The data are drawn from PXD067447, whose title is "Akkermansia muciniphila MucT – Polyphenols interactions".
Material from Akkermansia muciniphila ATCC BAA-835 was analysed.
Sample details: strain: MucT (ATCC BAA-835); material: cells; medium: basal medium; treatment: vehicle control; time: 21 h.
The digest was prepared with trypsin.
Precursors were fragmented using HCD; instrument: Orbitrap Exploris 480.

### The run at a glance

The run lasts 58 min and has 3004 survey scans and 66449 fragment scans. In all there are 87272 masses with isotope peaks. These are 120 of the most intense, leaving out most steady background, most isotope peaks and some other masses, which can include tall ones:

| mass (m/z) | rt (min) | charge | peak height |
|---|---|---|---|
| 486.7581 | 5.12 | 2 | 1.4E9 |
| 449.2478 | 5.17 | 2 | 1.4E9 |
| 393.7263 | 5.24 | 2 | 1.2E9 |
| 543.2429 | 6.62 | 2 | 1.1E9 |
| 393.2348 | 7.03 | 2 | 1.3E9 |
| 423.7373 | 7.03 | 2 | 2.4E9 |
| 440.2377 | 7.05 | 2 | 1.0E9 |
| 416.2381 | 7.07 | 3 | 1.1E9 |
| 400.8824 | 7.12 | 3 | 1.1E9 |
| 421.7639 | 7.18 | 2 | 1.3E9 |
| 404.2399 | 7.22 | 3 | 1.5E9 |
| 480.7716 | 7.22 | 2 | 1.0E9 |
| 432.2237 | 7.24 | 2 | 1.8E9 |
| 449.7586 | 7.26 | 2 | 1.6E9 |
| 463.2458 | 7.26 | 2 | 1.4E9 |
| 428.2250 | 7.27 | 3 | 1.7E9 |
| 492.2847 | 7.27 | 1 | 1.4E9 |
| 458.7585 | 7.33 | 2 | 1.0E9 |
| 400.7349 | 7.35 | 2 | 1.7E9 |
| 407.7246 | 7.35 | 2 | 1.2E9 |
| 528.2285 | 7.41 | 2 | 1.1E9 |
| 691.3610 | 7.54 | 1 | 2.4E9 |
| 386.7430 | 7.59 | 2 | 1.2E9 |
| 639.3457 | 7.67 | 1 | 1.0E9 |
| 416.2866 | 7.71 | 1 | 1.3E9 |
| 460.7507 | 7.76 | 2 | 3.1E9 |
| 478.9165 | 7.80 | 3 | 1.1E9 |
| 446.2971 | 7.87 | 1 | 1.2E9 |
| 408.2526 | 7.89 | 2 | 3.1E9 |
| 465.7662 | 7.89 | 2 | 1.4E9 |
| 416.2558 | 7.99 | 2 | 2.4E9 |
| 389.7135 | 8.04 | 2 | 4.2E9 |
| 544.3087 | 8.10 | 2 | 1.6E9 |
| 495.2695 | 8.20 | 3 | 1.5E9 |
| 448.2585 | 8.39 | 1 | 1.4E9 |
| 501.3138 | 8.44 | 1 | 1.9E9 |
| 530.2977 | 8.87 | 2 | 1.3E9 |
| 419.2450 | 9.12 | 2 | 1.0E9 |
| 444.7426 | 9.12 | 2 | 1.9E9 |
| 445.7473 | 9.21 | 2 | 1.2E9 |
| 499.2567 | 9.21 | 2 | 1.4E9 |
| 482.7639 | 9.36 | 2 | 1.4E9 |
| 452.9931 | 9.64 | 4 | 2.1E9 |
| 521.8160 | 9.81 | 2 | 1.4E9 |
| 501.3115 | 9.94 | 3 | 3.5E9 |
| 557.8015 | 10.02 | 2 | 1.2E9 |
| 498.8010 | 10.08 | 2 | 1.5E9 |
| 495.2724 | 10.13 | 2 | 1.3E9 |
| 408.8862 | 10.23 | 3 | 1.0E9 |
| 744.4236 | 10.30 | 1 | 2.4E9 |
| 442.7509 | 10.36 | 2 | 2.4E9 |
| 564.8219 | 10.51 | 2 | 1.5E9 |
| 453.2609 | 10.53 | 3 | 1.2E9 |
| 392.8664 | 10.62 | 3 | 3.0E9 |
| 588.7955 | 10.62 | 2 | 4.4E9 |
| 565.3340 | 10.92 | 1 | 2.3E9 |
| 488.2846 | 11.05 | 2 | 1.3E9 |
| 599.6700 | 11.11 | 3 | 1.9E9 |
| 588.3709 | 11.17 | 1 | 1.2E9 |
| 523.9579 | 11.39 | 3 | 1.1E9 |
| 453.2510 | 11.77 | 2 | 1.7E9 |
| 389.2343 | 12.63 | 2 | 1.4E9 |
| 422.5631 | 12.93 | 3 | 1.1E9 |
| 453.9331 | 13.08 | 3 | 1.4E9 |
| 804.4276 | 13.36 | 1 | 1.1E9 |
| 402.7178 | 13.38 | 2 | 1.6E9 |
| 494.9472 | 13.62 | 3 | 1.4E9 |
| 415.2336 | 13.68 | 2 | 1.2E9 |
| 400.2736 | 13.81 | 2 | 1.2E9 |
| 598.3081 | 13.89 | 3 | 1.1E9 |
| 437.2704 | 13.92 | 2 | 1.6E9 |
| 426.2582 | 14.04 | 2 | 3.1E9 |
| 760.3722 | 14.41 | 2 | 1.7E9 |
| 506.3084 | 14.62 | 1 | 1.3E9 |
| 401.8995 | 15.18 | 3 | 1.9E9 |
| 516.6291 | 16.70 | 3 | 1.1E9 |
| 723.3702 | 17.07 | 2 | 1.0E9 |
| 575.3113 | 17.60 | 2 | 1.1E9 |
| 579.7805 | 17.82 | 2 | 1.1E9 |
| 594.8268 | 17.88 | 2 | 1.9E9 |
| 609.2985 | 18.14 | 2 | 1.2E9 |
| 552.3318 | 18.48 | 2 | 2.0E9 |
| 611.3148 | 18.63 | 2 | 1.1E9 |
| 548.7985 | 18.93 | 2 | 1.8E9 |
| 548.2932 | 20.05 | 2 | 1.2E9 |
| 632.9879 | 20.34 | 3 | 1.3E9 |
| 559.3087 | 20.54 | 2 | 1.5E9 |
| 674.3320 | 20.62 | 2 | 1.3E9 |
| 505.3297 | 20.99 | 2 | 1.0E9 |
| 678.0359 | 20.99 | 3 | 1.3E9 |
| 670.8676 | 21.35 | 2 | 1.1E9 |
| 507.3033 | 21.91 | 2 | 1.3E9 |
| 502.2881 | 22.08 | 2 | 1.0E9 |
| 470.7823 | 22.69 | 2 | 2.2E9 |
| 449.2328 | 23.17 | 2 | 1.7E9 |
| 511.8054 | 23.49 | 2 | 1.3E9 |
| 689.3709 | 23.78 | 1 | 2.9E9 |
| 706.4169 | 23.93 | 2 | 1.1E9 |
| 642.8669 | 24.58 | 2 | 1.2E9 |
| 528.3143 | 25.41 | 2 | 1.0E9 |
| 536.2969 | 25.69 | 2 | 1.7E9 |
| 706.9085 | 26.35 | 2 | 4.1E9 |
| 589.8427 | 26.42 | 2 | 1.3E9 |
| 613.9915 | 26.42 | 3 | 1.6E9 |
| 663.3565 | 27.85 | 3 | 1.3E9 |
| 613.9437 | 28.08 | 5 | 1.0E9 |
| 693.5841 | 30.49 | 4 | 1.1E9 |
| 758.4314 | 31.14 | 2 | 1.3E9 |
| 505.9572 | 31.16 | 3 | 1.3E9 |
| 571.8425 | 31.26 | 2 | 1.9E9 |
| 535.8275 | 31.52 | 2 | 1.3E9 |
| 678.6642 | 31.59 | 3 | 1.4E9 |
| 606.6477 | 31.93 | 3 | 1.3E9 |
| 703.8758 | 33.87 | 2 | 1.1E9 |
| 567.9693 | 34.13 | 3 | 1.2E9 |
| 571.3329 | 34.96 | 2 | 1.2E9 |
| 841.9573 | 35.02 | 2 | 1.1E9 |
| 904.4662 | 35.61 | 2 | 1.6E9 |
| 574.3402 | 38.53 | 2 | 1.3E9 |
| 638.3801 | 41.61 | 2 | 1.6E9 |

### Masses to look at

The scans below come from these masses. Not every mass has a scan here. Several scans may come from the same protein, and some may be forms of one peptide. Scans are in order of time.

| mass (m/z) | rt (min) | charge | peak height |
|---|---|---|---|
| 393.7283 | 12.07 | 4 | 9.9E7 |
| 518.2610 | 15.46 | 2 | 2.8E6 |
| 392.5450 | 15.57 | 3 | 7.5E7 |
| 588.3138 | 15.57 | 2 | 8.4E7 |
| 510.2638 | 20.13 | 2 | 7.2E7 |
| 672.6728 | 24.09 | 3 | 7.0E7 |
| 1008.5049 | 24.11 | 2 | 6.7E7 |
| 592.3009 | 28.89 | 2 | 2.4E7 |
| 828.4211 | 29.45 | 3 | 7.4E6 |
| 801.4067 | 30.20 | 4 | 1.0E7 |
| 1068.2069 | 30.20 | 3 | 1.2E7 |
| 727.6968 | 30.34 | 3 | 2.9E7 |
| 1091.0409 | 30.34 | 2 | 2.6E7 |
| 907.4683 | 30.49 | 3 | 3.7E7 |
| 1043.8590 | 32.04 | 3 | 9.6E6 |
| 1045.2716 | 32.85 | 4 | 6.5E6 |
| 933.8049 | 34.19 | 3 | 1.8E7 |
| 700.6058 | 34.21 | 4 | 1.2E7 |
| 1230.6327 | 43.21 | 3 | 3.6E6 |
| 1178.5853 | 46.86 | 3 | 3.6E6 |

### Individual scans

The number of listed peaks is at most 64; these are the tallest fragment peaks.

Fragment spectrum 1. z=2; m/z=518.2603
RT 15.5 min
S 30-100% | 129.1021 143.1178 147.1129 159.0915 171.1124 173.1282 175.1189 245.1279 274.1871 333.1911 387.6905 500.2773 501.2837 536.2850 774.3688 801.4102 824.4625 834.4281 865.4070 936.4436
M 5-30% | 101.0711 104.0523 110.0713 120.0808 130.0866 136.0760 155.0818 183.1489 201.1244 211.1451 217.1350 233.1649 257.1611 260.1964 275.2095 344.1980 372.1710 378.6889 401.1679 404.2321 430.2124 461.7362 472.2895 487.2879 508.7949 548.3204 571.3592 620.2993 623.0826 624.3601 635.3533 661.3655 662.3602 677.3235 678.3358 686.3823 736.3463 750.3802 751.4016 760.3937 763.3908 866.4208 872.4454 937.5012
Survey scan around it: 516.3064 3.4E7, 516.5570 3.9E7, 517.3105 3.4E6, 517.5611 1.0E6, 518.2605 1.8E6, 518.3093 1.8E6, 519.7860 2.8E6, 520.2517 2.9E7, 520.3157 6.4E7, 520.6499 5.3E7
Best candidate: VADDVTM(ox)IR
Probability: 99%
Alternative assignments: nothing close
Fragment annotation: 175.1189 (y1), 865.4070 (y7), 143.1178 (a2), 801.4102 (y7-CH4SO), 936.4436 (y8), 171.1124 (b2), 536.2850 (y4), 872.4454 (y8-CH4SO), 750.3802 (y6), 635.3533 (y5), 686.3823 (y6-CH4SO), 104.0523 (imm(M)), 472.2895 (y4-CH4SO), 571.3592 (y5-CH4SO), 401.1679 (b4)

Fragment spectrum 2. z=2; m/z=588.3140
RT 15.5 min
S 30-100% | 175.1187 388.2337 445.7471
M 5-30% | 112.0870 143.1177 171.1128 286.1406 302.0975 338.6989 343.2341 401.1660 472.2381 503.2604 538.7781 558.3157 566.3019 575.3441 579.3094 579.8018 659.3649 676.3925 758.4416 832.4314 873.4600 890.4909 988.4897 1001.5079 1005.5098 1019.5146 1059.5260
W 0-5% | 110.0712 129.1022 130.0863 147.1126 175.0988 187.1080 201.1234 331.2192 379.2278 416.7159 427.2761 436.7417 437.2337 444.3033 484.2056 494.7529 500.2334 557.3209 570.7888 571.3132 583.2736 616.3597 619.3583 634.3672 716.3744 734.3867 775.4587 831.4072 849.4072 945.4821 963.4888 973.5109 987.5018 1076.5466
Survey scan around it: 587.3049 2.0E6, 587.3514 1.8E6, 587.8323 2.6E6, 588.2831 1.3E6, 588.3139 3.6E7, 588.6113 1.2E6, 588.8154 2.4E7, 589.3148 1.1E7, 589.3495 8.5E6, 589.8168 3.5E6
Compared with scan 1, this peptide measures about 140.11 Da heavier. Recurring here: scan 1's b2, b4 and y1. Moved by the same mass: that scan's y4 to 676.3925 (y5 here), y5 to 775.4587 (y6 here), y6 to 890.4909 (y7 here), y7 to 1005.5098 (y8 here), y8 to 1076.5466 (y9 here).
Best candidate: VADDVTMIRR
Probability: 99%
Alternative assignments: nothing close
Fragment annotation: 388.2337 (y6^2), 445.7471 (y7^2), 175.1187 (y1), 538.7781 (y9^2), 659.3649 (y5-NH3), 988.4897 (y8-NH3), 503.2604 (y8^2), 1001.5079 (b9), 1059.5260 (y9-NH3), 401.1660 (b4), 171.1128 (b2), 143.1177 (a2), 676.3925 (y5), 579.3094 (p-H2O^2), 579.8018 (p-NH3^2), 558.3157 (y4-NH3), 1005.5098 (y8), 873.4600 (y7-NH3), 338.6989 (y5^2), 575.3441 (y4), 286.1406 (b3), 112.0870 (imm(R-NH3)), 472.2381 (a5), 890.4909 (y7), 302.0975 (int. ADD), 775.4587 (y6), 437.2337 (y7-NH3^2), 444.3033 (y3), 973.5109 (a9), 427.2761 (y3-NH3), 500.2334 (b5), 436.7417 (y7-H2O^2), 379.2278 (y6-H2O^2), 331.2192 (y2), 1076.5466 (y9), 987.5018 (y8-H2O), 201.1234 (int. VT), 583.2736 (b6-H2O)

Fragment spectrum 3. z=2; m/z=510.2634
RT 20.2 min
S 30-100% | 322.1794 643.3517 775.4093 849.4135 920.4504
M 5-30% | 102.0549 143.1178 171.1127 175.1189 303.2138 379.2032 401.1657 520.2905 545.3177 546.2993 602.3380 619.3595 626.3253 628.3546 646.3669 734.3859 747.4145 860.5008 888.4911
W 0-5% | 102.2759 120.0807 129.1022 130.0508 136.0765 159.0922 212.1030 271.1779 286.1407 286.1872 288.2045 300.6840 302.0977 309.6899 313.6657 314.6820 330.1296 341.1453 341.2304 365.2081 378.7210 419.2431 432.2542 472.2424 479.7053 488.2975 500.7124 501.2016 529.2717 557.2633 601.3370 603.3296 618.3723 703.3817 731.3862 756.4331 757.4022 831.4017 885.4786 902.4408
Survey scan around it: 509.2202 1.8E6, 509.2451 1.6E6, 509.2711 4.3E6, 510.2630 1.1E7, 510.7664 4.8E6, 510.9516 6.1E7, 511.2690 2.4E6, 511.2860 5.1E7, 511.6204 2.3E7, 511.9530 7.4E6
Against scan 1, the neutral mass is about 15.99 Da lighter. Shared peaks include that scan's b2, b4 and y1. Shifted by that mass: scan 1's y4 to 520.2905, y5 to 619.3595, y6 to 734.3859, y7 to 849.4135, y8 to 920.4504.
Best candidate: VADDVTMIR
Probability: 99%
Alternative assignments: nothing close
Fragment annotation: 849.4135 (y7), 920.4504 (y8), 520.2905 (y4), 143.1178 (a2), 734.3859 (y6), 619.3595 (y5), 171.1127 (b2), 175.1189 (y1), 602.3380 (y5-NH3), 401.1657 (b4), 419.2431 (y3), 302.0977 (int. ADD), 286.1407 (b3), 902.4408 (y8-H2O), 831.4017 (y7-H2O), 288.2045 (y2), 271.1779 (y2-NH3), 330.1296 (int. DDV)
Further peaks fit a co-eluting peptide: ARLFGTEIPNEKR, 3+, precursor 510.95. Ions: 303.2138 (y2), 341.2304 (b3), 432.2542 (y3), 488.2975 (b4), 545.3177 (b5), 546.2993 (y4), 643.3517 (y5), 646.3669 (b6), 756.4331 (y6), 775.4093 (b7), 885.4786 (y7), 888.4911 (b8)

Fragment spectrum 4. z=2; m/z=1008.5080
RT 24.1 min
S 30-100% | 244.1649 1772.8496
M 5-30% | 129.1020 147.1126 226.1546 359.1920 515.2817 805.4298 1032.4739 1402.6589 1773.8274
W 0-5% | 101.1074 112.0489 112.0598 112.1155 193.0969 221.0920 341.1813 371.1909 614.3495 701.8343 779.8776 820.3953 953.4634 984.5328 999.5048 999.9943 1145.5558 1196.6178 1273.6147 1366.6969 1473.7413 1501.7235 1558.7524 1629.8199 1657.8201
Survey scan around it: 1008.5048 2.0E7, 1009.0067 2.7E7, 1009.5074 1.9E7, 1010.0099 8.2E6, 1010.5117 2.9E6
Best candidate: GYADASVRPDIQEVGVDPK
Probability: 99%
Alternative assignments: nothing close
Fragment annotation: 244.1649 (y2), 1772.8496 (b17), 226.1546 (y2-H2O), 805.4298 (y15^2), 1032.4739 (b10), 129.1020 (y1-H2O), 515.2817 (y5), 147.1126 (y1), 1402.6589 (b13), 359.1920 (y3), 1657.8201 (b16), 820.3953 (b8), 1501.7235 (b14), 614.3495 (y6), 999.9943 (p-NH3^2), 984.5328 (y9), 701.8343 (b13^2), 1273.6147 (b12), 1196.6178 (y11), 1629.8199 (a16), 999.5048 (p-H2O^2), 1145.5558 (b11), 1558.7524 (b15), 193.0969 (a2), 221.0920 (b2), 779.8776 (b15^2), 101.1074 (imm(K)), 371.1909 (int. IQE), 341.1813 (y3-H2O), 1473.7413 (a14)

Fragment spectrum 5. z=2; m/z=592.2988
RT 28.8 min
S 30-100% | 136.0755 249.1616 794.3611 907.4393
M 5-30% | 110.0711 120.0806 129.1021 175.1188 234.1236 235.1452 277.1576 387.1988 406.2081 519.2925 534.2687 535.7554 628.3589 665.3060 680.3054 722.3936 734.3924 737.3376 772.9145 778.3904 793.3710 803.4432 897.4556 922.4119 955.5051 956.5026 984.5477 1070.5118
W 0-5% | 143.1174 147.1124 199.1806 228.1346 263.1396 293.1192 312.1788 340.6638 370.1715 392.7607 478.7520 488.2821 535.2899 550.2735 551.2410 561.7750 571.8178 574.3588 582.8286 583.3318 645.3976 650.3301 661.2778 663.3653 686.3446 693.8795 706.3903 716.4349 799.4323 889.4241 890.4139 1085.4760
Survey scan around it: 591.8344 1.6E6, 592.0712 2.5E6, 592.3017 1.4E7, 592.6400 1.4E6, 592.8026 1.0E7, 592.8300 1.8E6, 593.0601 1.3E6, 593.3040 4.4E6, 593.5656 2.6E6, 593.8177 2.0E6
Best candidate: LYLGGPYNMR
Probability: 99%
Alternative assignments: nothing close
Fragment annotation: 907.4393 (y8), 794.3611 (y7), 249.1616 (a2), 136.0755 (imm(Y)), 277.1576 (b2), 175.1188 (y1), 535.7554 (y9^2), 680.3054 (y5), 737.3376 (y6), 1070.5118 (y9), 228.1346 (int. LGG), 583.3318 (b6-H2O), 890.4139 (y8-NH3), 340.6638 (y5^2)

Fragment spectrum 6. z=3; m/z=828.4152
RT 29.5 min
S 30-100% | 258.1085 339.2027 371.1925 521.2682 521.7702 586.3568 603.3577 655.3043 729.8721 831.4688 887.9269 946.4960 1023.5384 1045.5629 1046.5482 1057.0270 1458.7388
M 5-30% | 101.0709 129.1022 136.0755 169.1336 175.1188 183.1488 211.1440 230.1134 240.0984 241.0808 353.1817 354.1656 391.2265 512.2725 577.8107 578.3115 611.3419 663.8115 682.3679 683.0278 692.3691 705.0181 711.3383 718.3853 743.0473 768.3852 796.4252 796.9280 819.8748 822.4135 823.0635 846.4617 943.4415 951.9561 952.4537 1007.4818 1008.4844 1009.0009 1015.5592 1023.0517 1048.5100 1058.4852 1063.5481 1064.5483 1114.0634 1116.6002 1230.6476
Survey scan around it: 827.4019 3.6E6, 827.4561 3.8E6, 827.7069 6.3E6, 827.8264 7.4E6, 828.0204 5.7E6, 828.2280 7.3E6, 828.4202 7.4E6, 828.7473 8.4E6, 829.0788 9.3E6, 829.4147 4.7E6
Best candidate: QELPLQSNDPMNAVDLDTAQKR
Probability: 99%
Alternative assignments: nothing close
Fragment annotation: 1057.0270 (y19^2), 946.4960 (y8), 258.1085 (b2), 371.1925 (b3), 729.8721 (y13^2), 655.3043 (int. PLQSND), 1045.5629 (y9), 831.4688 (y7), 1458.7388 (y13), 603.3577 (y5), 339.2027 (int. PLQ), 887.9269 (y16^2), 718.3853 (y6), 705.0181 (y19^3), 353.1817 (b3-H2O), 943.4415 (y17-NH3^2), 952.4537 (y17^2 iso1), 230.1134 (a2), 175.1188 (y1), 1230.6476 (y11), 1048.5100 (y19-NH3^2), 1116.6002 (y10), 183.1488 (int. LP-CO), 951.9561 (y17^2), 240.0984 (b2-H2O), 822.4135 (p-H2O^3), 1007.4818 (b9-H2O), 101.0709 (a1), 211.1440 (int. LP), 241.0808 (b2-NH3), 796.4252 (b7), 354.1656 (b3-NH3)

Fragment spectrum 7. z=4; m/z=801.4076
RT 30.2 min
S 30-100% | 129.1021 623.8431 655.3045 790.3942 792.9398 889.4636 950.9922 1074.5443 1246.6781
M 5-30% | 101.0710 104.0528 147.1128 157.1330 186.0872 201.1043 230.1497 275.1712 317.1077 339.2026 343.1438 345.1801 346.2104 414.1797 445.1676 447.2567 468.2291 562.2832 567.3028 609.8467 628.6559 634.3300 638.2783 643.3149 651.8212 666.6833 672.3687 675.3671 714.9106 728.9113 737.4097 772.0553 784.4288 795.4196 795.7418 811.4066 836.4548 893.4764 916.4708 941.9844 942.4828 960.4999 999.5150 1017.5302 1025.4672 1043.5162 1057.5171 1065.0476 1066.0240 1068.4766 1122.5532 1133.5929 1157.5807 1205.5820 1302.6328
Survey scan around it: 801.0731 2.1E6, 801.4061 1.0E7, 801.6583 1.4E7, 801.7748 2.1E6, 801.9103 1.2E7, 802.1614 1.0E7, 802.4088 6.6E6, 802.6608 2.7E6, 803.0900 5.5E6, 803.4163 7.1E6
Best candidate: TKDYVIRQELPLQSNDPMNAVDLDTAQK
Probability: 99%
Alternative assignments: nothing close
Fragment annotation: 790.3942 (y7), 950.9922 (b16^2), 889.4636 (y8), 623.8431 (b10^2), 1246.6781 (b10), 129.1021 (y1-H2O), 1074.5443 (y10), 792.9398 (b13^2), 655.3045 (int. PLQSND), 960.4999 (y9), 675.3671 (y6), 728.9113 (b12^2), 562.2832 (y5), 942.4828 (y9-H2O), 447.2567 (y4), 343.1438 (int. PMN), 651.8212 (y12^2), 672.3687 (b11^2), 772.0553 (b20^3), 414.1797 (int. PMNA), 1065.0476 (b18^2), 339.2026 (int. PLQ), 1133.5929 (b9), 1157.5807 (b20^2), 1302.6328 (y12), 230.1497 (b2), 836.4548 (b14^2), 666.6833 (b17^3), 567.3028 (b9^2), 317.1077 (int. SND), 893.4764 (b15^2), 147.1128 (y1), 275.1712 (y2), 1057.5171 (y10-NH3), 346.2104 (y3), 101.0710 (imm(Q)), 445.1676 (int. QSND), 634.3300 (b16^3), 941.9844 (b16-H2O^2), 999.5150 (b17^2), 1205.5820 (y11), 784.4288 (b13-NH3^2), 186.0872 (int. NA), 104.0528 (imm(M)), 345.1801 (b3)

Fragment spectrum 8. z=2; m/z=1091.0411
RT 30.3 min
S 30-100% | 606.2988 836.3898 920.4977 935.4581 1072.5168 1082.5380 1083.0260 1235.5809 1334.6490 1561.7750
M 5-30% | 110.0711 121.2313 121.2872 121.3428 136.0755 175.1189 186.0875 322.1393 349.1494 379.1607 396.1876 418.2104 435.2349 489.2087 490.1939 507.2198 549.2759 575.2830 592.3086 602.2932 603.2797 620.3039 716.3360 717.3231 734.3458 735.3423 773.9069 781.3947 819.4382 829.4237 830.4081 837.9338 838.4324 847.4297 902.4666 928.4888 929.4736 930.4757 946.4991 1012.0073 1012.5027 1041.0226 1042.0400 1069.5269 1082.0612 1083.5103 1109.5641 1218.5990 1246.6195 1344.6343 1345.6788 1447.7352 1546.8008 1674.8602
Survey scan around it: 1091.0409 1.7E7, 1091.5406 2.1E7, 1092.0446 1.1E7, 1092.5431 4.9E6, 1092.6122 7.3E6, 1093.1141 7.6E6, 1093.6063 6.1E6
Best candidate: TGYGQINIVYHVTEGNPYR
Probability: 99%
Alternative assignments: nothing close
Fragment annotation: 1235.5809 (y10), 1072.5168 (y9), 1334.6490 (y11), 836.3898 (y7), 1561.7750 (y13), 935.4581 (y8), 606.2988 (y5), 507.2198 (b5), 847.4297 (b8), 435.2349 (y3), 1447.7352 (y12), 620.3039 (b6), 735.3423 (y6), 930.4757 (y16^2), 136.0755 (imm(Y)), 717.3231 (b7-NH3), 1345.6788 (b12), 1012.5027 (y17^2 iso1), 734.3458 (b7), 1246.6195 (b11), 946.4991 (b9), 830.4081 (b8-NH3), 489.2087 (b5-H2O), 838.4324 (y14^2 iso1), 592.3086 (a6), 1674.8602 (y14), 490.1939 (b5-NH3), 175.1189 (y1), 603.2797 (b6-NH3), 837.9338 (y14^2), 716.3360 (b7-H2O), 322.1393 (b3), 1012.0073 (y17^2), 602.2932 (b6-H2O), 819.4382 (a8), 349.1494 (int. YGQ), 929.4736 (b9-NH3), 829.4237 (b8-H2O), 379.1607 (b4), 781.3947 (y13^2), 418.2104 (y3-NH3), 186.0875 (int. GQ), 1109.5641 (b10), 928.4888 (b9-H2O), 549.2759 (y4), 110.0711 (imm(H))

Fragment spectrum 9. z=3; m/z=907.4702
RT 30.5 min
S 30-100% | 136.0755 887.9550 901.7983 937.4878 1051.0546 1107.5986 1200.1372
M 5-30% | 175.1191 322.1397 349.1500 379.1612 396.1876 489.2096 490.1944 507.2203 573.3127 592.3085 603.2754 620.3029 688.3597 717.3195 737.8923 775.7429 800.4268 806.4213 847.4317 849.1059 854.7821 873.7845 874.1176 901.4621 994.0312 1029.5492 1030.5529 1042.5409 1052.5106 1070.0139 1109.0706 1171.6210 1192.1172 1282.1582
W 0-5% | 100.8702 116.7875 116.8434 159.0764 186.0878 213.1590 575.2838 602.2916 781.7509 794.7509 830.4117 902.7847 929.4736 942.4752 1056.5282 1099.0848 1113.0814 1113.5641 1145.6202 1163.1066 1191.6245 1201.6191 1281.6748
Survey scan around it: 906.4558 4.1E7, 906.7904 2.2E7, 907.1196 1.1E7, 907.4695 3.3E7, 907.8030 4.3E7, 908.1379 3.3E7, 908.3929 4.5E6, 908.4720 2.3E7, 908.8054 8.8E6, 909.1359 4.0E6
Against scan 8, the neutral mass is about 539.32 Da heavier. Recurring here: scan 8's b3, b4, b5, b6, b8 and y1. Moved by the same mass, divided by the ion's charge: that scan's y5 to 1145.6202 (y10 here), y13^2 to 1051.0546 (y18^2 here), y14^2 to 1107.5986 (y19^2 here), y16^2 to 1200.1372 (y21^2 here), y17^2 to 1281.6748 (y22^2 here).
Best candidate: TGYGQINIVYHVTEGNPYRVGNIR
Probability: 99%
Alternative assignments: nothing close
Fragment annotation: 1051.0546 (y18^2), 937.4878 (y16^2), 1107.5986 (y19^2), 887.9550 (y15^2), 136.0755 (imm(Y)), 1200.1372 (y21^2), 901.7983 (p-NH3^3), 994.0312 (y17^2), 806.4213 (y14^2), 854.7821 (y22^3), 800.4268 (y21^3), 1171.6210 (y20^2), 507.2203 (b5), 901.4621 (p-H2O^3), 874.1176 (y23^3 iso1), 688.3597 (y12^2), 573.3127 (y10^2), 737.8923 (y13^2), 620.3029 (b6), 322.1397 (b3), 1192.1172 (y21-NH3^2 iso1), 489.2096 (b5-H2O), 1042.5409 (y18-NH3^2), 847.4317 (b8), 592.3085 (a6), 490.1944 (b5-NH3), 873.7845 (y23^3), 349.1500 (int. YGQ), 379.1612 (b4), 603.2754 (b6-NH3), 717.3195 (b7-NH3), 175.1191 (y1), 1163.1066 (y20-NH3^2), 1191.6245 (y21-NH3^2), 602.2916 (b6-H2O), 159.0764 (b2), 213.1590 (int. IV), 1281.6748 (y22^2), 186.0878 (int. GQ), 830.4117 (b8-NH3), 1145.6202 (y10), 929.4736 (b9-NH3), 1099.0848 (y19-NH3^2)

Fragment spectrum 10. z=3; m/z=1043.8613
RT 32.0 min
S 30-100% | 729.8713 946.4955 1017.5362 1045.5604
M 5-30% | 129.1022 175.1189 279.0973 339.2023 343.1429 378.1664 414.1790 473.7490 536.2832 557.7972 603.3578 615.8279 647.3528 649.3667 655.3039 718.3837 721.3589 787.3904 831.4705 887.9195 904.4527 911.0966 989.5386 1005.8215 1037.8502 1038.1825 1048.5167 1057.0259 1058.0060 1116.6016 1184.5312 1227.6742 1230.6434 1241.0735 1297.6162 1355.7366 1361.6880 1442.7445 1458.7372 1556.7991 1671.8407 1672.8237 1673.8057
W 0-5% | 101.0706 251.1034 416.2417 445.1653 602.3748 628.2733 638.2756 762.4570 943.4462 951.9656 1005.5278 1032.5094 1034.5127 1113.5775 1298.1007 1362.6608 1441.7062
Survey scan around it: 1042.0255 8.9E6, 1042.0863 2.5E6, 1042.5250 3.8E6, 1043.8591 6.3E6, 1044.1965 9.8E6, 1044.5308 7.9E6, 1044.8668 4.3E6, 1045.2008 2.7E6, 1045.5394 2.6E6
Compared with scan 6, this peptide measures about 646.34 Da heavier. The peaks in common include scan 6's y9, y10, y11, y13, y13^2, y16^2, y17^2 and y19^2. Moved by the same mass: that scan's b2 to 904.4527 (b7 here), b3 to 1017.5362 (b8 here), b7 to 1442.7445 (b12 here).
Best candidate: DYVIRQELPLQSNDPMNAVDLDTAQKR
Probability: 99%
Alternative assignments: nothing close
Fragment annotation: 1017.5362 (b8), 729.8713 (y13^2), 946.4955 (y8), 1045.5604 (y9), 904.4527 (b7), 655.3039 (int. PLQSND), 1458.7372 (y13), 1671.8407 (b14), 1230.6434 (y11), 1057.0259 (y19^2), 1227.6742 (b10), 1116.6016 (y10), 603.3578 (y5), 831.4705 (y7), 1038.1825 (p-NH3^3), 1355.7366 (b11), 718.3837 (y6), 339.2023 (int. PLQ), 175.1189 (y1), 721.3589 (y13-NH3^2), 414.1790 (int. PMNA), 887.9195 (y16^2), 1048.5167 (y19-NH3^2), 615.8279 (y11^2), 787.3904 (y14^2), 343.1429 (int. PMN), 279.0973 (b2), 1442.7445 (b12), 378.1664 (b3), 1037.8502 (p-H2O^3), 1556.7991 (b13), 1361.6880 (y12), 647.3528 (b5), 989.5386 (a8), 557.7972 (b9^2), 473.7490 (y8^2), 445.1653 (int. QSND), 628.2733 (int. PMNAVD), 943.4462 (y17-NH3^2), 101.0706 (imm(Q)), 416.2417 (y7^2), 251.1034 (a2), 951.9656 (y17^2), 1113.5775 (y20^2), 1441.7062 (y13-NH3)

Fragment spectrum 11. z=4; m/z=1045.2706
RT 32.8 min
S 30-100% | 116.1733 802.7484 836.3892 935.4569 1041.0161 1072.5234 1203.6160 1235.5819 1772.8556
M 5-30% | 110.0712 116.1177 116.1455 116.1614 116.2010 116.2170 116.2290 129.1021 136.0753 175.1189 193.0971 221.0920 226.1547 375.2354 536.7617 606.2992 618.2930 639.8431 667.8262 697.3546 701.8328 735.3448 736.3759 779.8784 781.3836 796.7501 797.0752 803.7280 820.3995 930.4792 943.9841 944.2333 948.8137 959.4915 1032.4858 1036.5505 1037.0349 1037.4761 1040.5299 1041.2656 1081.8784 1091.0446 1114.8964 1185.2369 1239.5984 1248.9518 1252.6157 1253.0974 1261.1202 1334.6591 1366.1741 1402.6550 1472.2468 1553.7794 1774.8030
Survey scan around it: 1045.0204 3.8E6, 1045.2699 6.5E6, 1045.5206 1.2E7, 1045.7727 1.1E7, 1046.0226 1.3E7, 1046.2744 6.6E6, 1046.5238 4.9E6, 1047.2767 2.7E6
Compared with scan 8, this peptide measures about 1996.99 Da heavier. The peaks in common include scan 8's y6, y7, y8, y9, y10, y11, y13^2 and y16^2.
Best candidate: GYADASVRPDIQEVGVDPKTGYGQINIVYHVTEGNPYR
Probability: 99%
Alternative assignments: nothing close
Fragment annotation: 802.7484 (y21^3), 836.3892 (y7), 1072.5234 (y9), 935.4569 (y8), 1235.5819 (y10), 1203.6160 (y21^2), 1772.8556 (b17), 1041.0161 (p-NH3^4), 1041.2656 (p-NH3^4 iso1), 536.7617 (y9^2), 618.2930 (y10^2), 1091.0446 (y19^2), 1252.6157 (b24^2), 1334.6591 (y11), 1366.1741 (b26^2), 701.8328 (b13^2), 606.2992 (y5), 226.1547 (int. PK), 110.0712 (imm(H)), 1114.8964 (b31^3), 1040.5299 (y18^2), 820.3995 (b8), 193.0971 (a2), 779.8784 (b15^2), 175.1189 (y1), 667.8262 (y11^2), 735.3448 (y6), 1402.6550 (b13), 1032.4858 (b10), 1081.8784 (b30^3), 948.8137 (b27^3), 781.3836 (y13^2), 136.0753 (imm(Y)), 1553.7794 (b29^2), 1261.1202 (y22^2), 221.0920 (b2), 1472.2468 (b28^2), 930.4792 (y16^2)

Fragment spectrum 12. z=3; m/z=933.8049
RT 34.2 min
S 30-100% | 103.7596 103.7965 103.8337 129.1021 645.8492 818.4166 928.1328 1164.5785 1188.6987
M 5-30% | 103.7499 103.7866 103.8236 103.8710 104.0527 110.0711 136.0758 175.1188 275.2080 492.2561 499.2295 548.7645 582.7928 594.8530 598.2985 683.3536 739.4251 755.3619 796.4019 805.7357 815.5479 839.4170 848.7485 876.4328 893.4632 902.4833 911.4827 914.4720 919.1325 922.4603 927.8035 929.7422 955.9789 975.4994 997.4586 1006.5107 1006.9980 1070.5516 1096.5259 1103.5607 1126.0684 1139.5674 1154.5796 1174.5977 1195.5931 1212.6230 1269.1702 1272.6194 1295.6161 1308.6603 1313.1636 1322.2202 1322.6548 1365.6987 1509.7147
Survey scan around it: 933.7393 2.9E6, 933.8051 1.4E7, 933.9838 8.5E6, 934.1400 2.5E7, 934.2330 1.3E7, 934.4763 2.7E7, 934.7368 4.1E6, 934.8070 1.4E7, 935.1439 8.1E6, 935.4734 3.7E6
Best candidate: RLQNLNYFDMVDVAQVGSTRPGYR
Probability: 90%
Alternative assignments: nothing close
Fragment annotation: 928.1328 (p-NH3^3), 645.8492 (y12^2), 818.4166 (y15^2), 1164.5785 (b9), 492.2561 (y4), 876.4328 (y8-NH3), 1509.7147 (b12), 175.1188 (y1), 1154.5796 (b20^2), 927.8035 (p-H2O^3), 902.4833 (b7), 975.4994 (y9-NH3), 755.3619 (b12^2), 582.7928 (b9^2), 893.4632 (y8), 136.0758 (imm(Y)), 1103.5607 (y10-NH3), 1174.5977 (y11-NH3), 104.0527 (imm(M)), 739.4251 (b6), 1295.6161 (b10)
Further peaks fit a co-eluting peptide: RFVQMYGDVVLGVQKTPDEDHEPFETAIAAIKK, 4+, precursor 933.73. Ions: 275.2080 (y2), 997.4586 (b8), 1096.5259 (b9), 1188.6987 (y11), 1195.5931 (b10), 1365.6987 (b12)

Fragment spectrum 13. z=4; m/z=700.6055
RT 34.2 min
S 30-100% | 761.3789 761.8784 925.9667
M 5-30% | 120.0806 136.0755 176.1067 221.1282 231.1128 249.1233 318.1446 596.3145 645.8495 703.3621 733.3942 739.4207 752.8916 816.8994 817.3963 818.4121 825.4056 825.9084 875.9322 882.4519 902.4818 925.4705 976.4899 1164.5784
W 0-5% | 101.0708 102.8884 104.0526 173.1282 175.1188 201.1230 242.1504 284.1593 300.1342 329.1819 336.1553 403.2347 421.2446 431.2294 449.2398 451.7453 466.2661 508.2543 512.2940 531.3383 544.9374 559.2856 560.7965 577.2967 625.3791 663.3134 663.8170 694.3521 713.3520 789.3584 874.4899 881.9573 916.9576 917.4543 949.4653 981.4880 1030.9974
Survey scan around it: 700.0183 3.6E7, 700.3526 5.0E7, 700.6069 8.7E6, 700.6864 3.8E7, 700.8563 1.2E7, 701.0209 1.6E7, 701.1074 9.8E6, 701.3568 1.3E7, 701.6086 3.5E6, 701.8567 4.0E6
Same neutral mass as scan 12, in a different charge state and at about the same time. Recurring here: that scan's b6, b7, b9, y1, y12^2 and y15^2.
Best candidate: RLQNLNYFDMVDVAQVGSTRPGYR
Probability: 99%
Alternative assignments: nothing close
Fragment annotation: 120.0806 (imm(F)), 703.3621 (y13^2), 875.9322 (y16^2), 752.8916 (y14^2), 318.1446 (int. PGY), 818.4121 (y15^2), 739.4207 (b6), 645.8495 (y12^2), 136.0755 (imm(Y)), 596.3145 (y11^2), 902.4818 (b7), 1164.5784 (b9), 949.4653 (y17^2), 175.1188 (y1), 101.0708 (imm(Q)), 512.2940 (b4), 625.3791 (b5), 104.0526 (imm(M)), 451.7453 (b7^2), 560.7965 (y10^2), 694.3521 (y13-H2O^2), 1030.9974 (y18^2), 874.4899 (a7)
Further peaks fit a co-eluting peptide: FTSLQPVMQFADSDSLRR, 3+, precursor 700.02. Ions: 249.1233 (b2), 336.1553 (b3), 449.2398 (b4), 531.3383 (y4), 577.2967 (b5), 733.3942 (y6)

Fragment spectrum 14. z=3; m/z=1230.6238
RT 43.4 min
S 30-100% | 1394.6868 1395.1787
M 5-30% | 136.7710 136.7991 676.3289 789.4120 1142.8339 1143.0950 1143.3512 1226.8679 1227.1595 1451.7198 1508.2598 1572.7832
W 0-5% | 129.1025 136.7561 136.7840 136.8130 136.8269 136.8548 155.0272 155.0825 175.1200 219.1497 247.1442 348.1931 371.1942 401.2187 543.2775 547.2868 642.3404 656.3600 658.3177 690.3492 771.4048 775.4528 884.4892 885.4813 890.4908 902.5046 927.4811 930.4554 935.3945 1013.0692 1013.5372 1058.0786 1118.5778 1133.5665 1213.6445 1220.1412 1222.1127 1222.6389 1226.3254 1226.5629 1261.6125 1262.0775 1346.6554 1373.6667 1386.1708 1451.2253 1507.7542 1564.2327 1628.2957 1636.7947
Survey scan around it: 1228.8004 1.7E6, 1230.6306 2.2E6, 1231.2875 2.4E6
Against scan 2, this peptide measures about 2514.24 Da heavier. Recurring here: that scan's y1, y6 and y7.
Best candidate: VFTAQELIPGLSMYNGDTYSAQKVADDVTMIRR
Probability: 90%
Alternative assignments: nothing close
Fragment annotation: 1395.1787 (y25^2 iso1), 1394.6868 (y25^2), 1451.7198 (y26^2 iso1), 789.4120 (b7), 1508.2598 (b28^2 iso1), 676.3289 (b6), 1386.1708 (y25-NH3^2), 890.4908 (y7), 1451.2253 (y26^2), 902.5046 (b8), 175.1200 (y1), 775.4528 (y6), 348.1931 (b3), 884.4892 (b8-H2O), 1507.7542 (b28^2), 219.1497 (a2), 771.4048 (b7-H2O), 927.4811 (y16^2), 247.1442 (b2), 401.2187 (b4-H2O), 371.1942 (int. QEL), 658.3177 (b6-H2O), 547.2868 (b5), 885.4813 (b8-NH3)

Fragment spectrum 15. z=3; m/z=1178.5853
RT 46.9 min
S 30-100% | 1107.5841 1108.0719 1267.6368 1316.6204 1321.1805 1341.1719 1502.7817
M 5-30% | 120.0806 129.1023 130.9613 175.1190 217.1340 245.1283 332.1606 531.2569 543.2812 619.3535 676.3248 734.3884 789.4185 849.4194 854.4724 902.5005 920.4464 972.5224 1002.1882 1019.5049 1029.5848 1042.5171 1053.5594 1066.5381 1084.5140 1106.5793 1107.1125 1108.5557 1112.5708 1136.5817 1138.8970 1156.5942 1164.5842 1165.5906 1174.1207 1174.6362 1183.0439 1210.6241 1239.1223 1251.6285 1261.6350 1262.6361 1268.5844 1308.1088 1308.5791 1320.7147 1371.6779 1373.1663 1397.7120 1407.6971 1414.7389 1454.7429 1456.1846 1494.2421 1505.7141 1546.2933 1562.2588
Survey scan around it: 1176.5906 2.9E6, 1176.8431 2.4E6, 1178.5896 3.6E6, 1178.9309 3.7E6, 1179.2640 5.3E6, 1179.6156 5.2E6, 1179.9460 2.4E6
Against scan 14, the neutral mass is about 156.12 Da lighter. Shared peaks include that scan's b6, b7, b8 and y1. Moved by the same mass, divided by the ion's charge: that scan's y7 to 734.3884 (y6 here), y25^2 to 1316.6204 (y24^2 here), y26^2 to 1373.1663 (y25^2 here).
Best candidate: VFTAQELIPGLSMYNGDTYSAQKVADDVTMIR
Probability: 90%
Alternative assignments: nothing close
Fragment annotation: 1316.6204 (y24^2), 789.4185 (b7), 1308.1088 (y24-NH3^2), 734.3884 (y6), 1373.1663 (y25^2), 1494.2421 (y27^2), 175.1190 (y1), 1183.0439 (y21^2), 920.4464 (y8), 902.5005 (b8), 120.0806 (imm(F)), 619.3535 (y5), 849.4194 (y7), 676.3248 (b6), 1019.5049 (y9)

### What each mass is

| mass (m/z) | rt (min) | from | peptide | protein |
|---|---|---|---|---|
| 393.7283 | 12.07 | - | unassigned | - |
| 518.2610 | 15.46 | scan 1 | VADDVTM(ox)IR | Outer membrane protein assembly factor BamA (B2UQZ4) |
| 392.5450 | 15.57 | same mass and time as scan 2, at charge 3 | VADDVTMIRR | Outer membrane protein assembly factor BamA (B2UQZ4) |
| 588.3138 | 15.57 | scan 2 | VADDVTMIRR | Outer membrane protein assembly factor BamA (B2UQZ4) |
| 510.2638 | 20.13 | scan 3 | VADDVTMIR | Outer membrane protein assembly factor BamA (B2UQZ4) |
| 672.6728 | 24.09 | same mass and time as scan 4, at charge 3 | GYADASVRPDIQEVGVDPK | Outer membrane protein assembly factor BamA (B2UQZ4) |
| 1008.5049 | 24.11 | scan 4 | GYADASVRPDIQEVGVDPK | Outer membrane protein assembly factor BamA (B2UQZ4) |
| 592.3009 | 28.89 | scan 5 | LYLGGPYNMR | Outer membrane protein assembly factor BamA (B2UQZ4) |
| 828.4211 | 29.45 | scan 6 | QELPLQSNDPMNAVDLDTAQKR | Outer membrane protein assembly factor BamA (B2UQZ4) |
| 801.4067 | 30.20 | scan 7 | TKDYVIRQELPLQSNDPMNAVDLDTAQK | Outer membrane protein assembly factor BamA (B2UQZ4) |
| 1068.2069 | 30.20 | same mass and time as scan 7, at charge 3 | TKDYVIRQELPLQSNDPMNAVDLDTAQK | Outer membrane protein assembly factor BamA (B2UQZ4) |
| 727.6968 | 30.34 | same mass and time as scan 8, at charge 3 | TGYGQINIVYHVTEGNPYR | Outer membrane protein assembly factor BamA (B2UQZ4) |
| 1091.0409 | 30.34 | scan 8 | TGYGQINIVYHVTEGNPYR | Outer membrane protein assembly factor BamA (B2UQZ4) |
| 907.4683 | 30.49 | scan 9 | TGYGQINIVYHVTEGNPYRVGNIR | Outer membrane protein assembly factor BamA (B2UQZ4) |
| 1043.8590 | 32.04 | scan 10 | DYVIRQELPLQSNDPMNAVDLDTAQKR | Outer membrane protein assembly factor BamA (B2UQZ4) |
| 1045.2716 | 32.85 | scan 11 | GYADASVRPDIQEVGVDPKTGYGQINIVYHVTEGNPYR | Outer membrane protein assembly factor BamA (B2UQZ4) |
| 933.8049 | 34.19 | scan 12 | RLQNLNYFDMVDVAQVGSTRPGYR | Outer membrane protein assembly factor BamA (B2UQZ4) |
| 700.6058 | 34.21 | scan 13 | RLQNLNYFDMVDVAQVGSTRPGYR | Outer membrane protein assembly factor BamA (B2UQZ4) |
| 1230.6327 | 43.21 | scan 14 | VFTAQELIPGLSMYNGDTYSAQKVADDVTMIRR | Outer membrane protein assembly factor BamA (B2UQZ4) |
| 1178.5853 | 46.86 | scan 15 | VFTAQELIPGLSMYNGDTYSAQKVADDVTMIR | Outer membrane protein assembly factor BamA (B2UQZ4) |

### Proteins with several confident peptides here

- Scans 1, 2, 3, 4, 5, 6, 7, 8, 9, 10, 11, 12, 13, 14 and 15: 13 peptides of Outer membrane protein assembly factor BamA (Amuc_1053, B2UQZ4). These scans cover residues 323-355, 361-403, 410-461 and 690-699 of its 807 residues.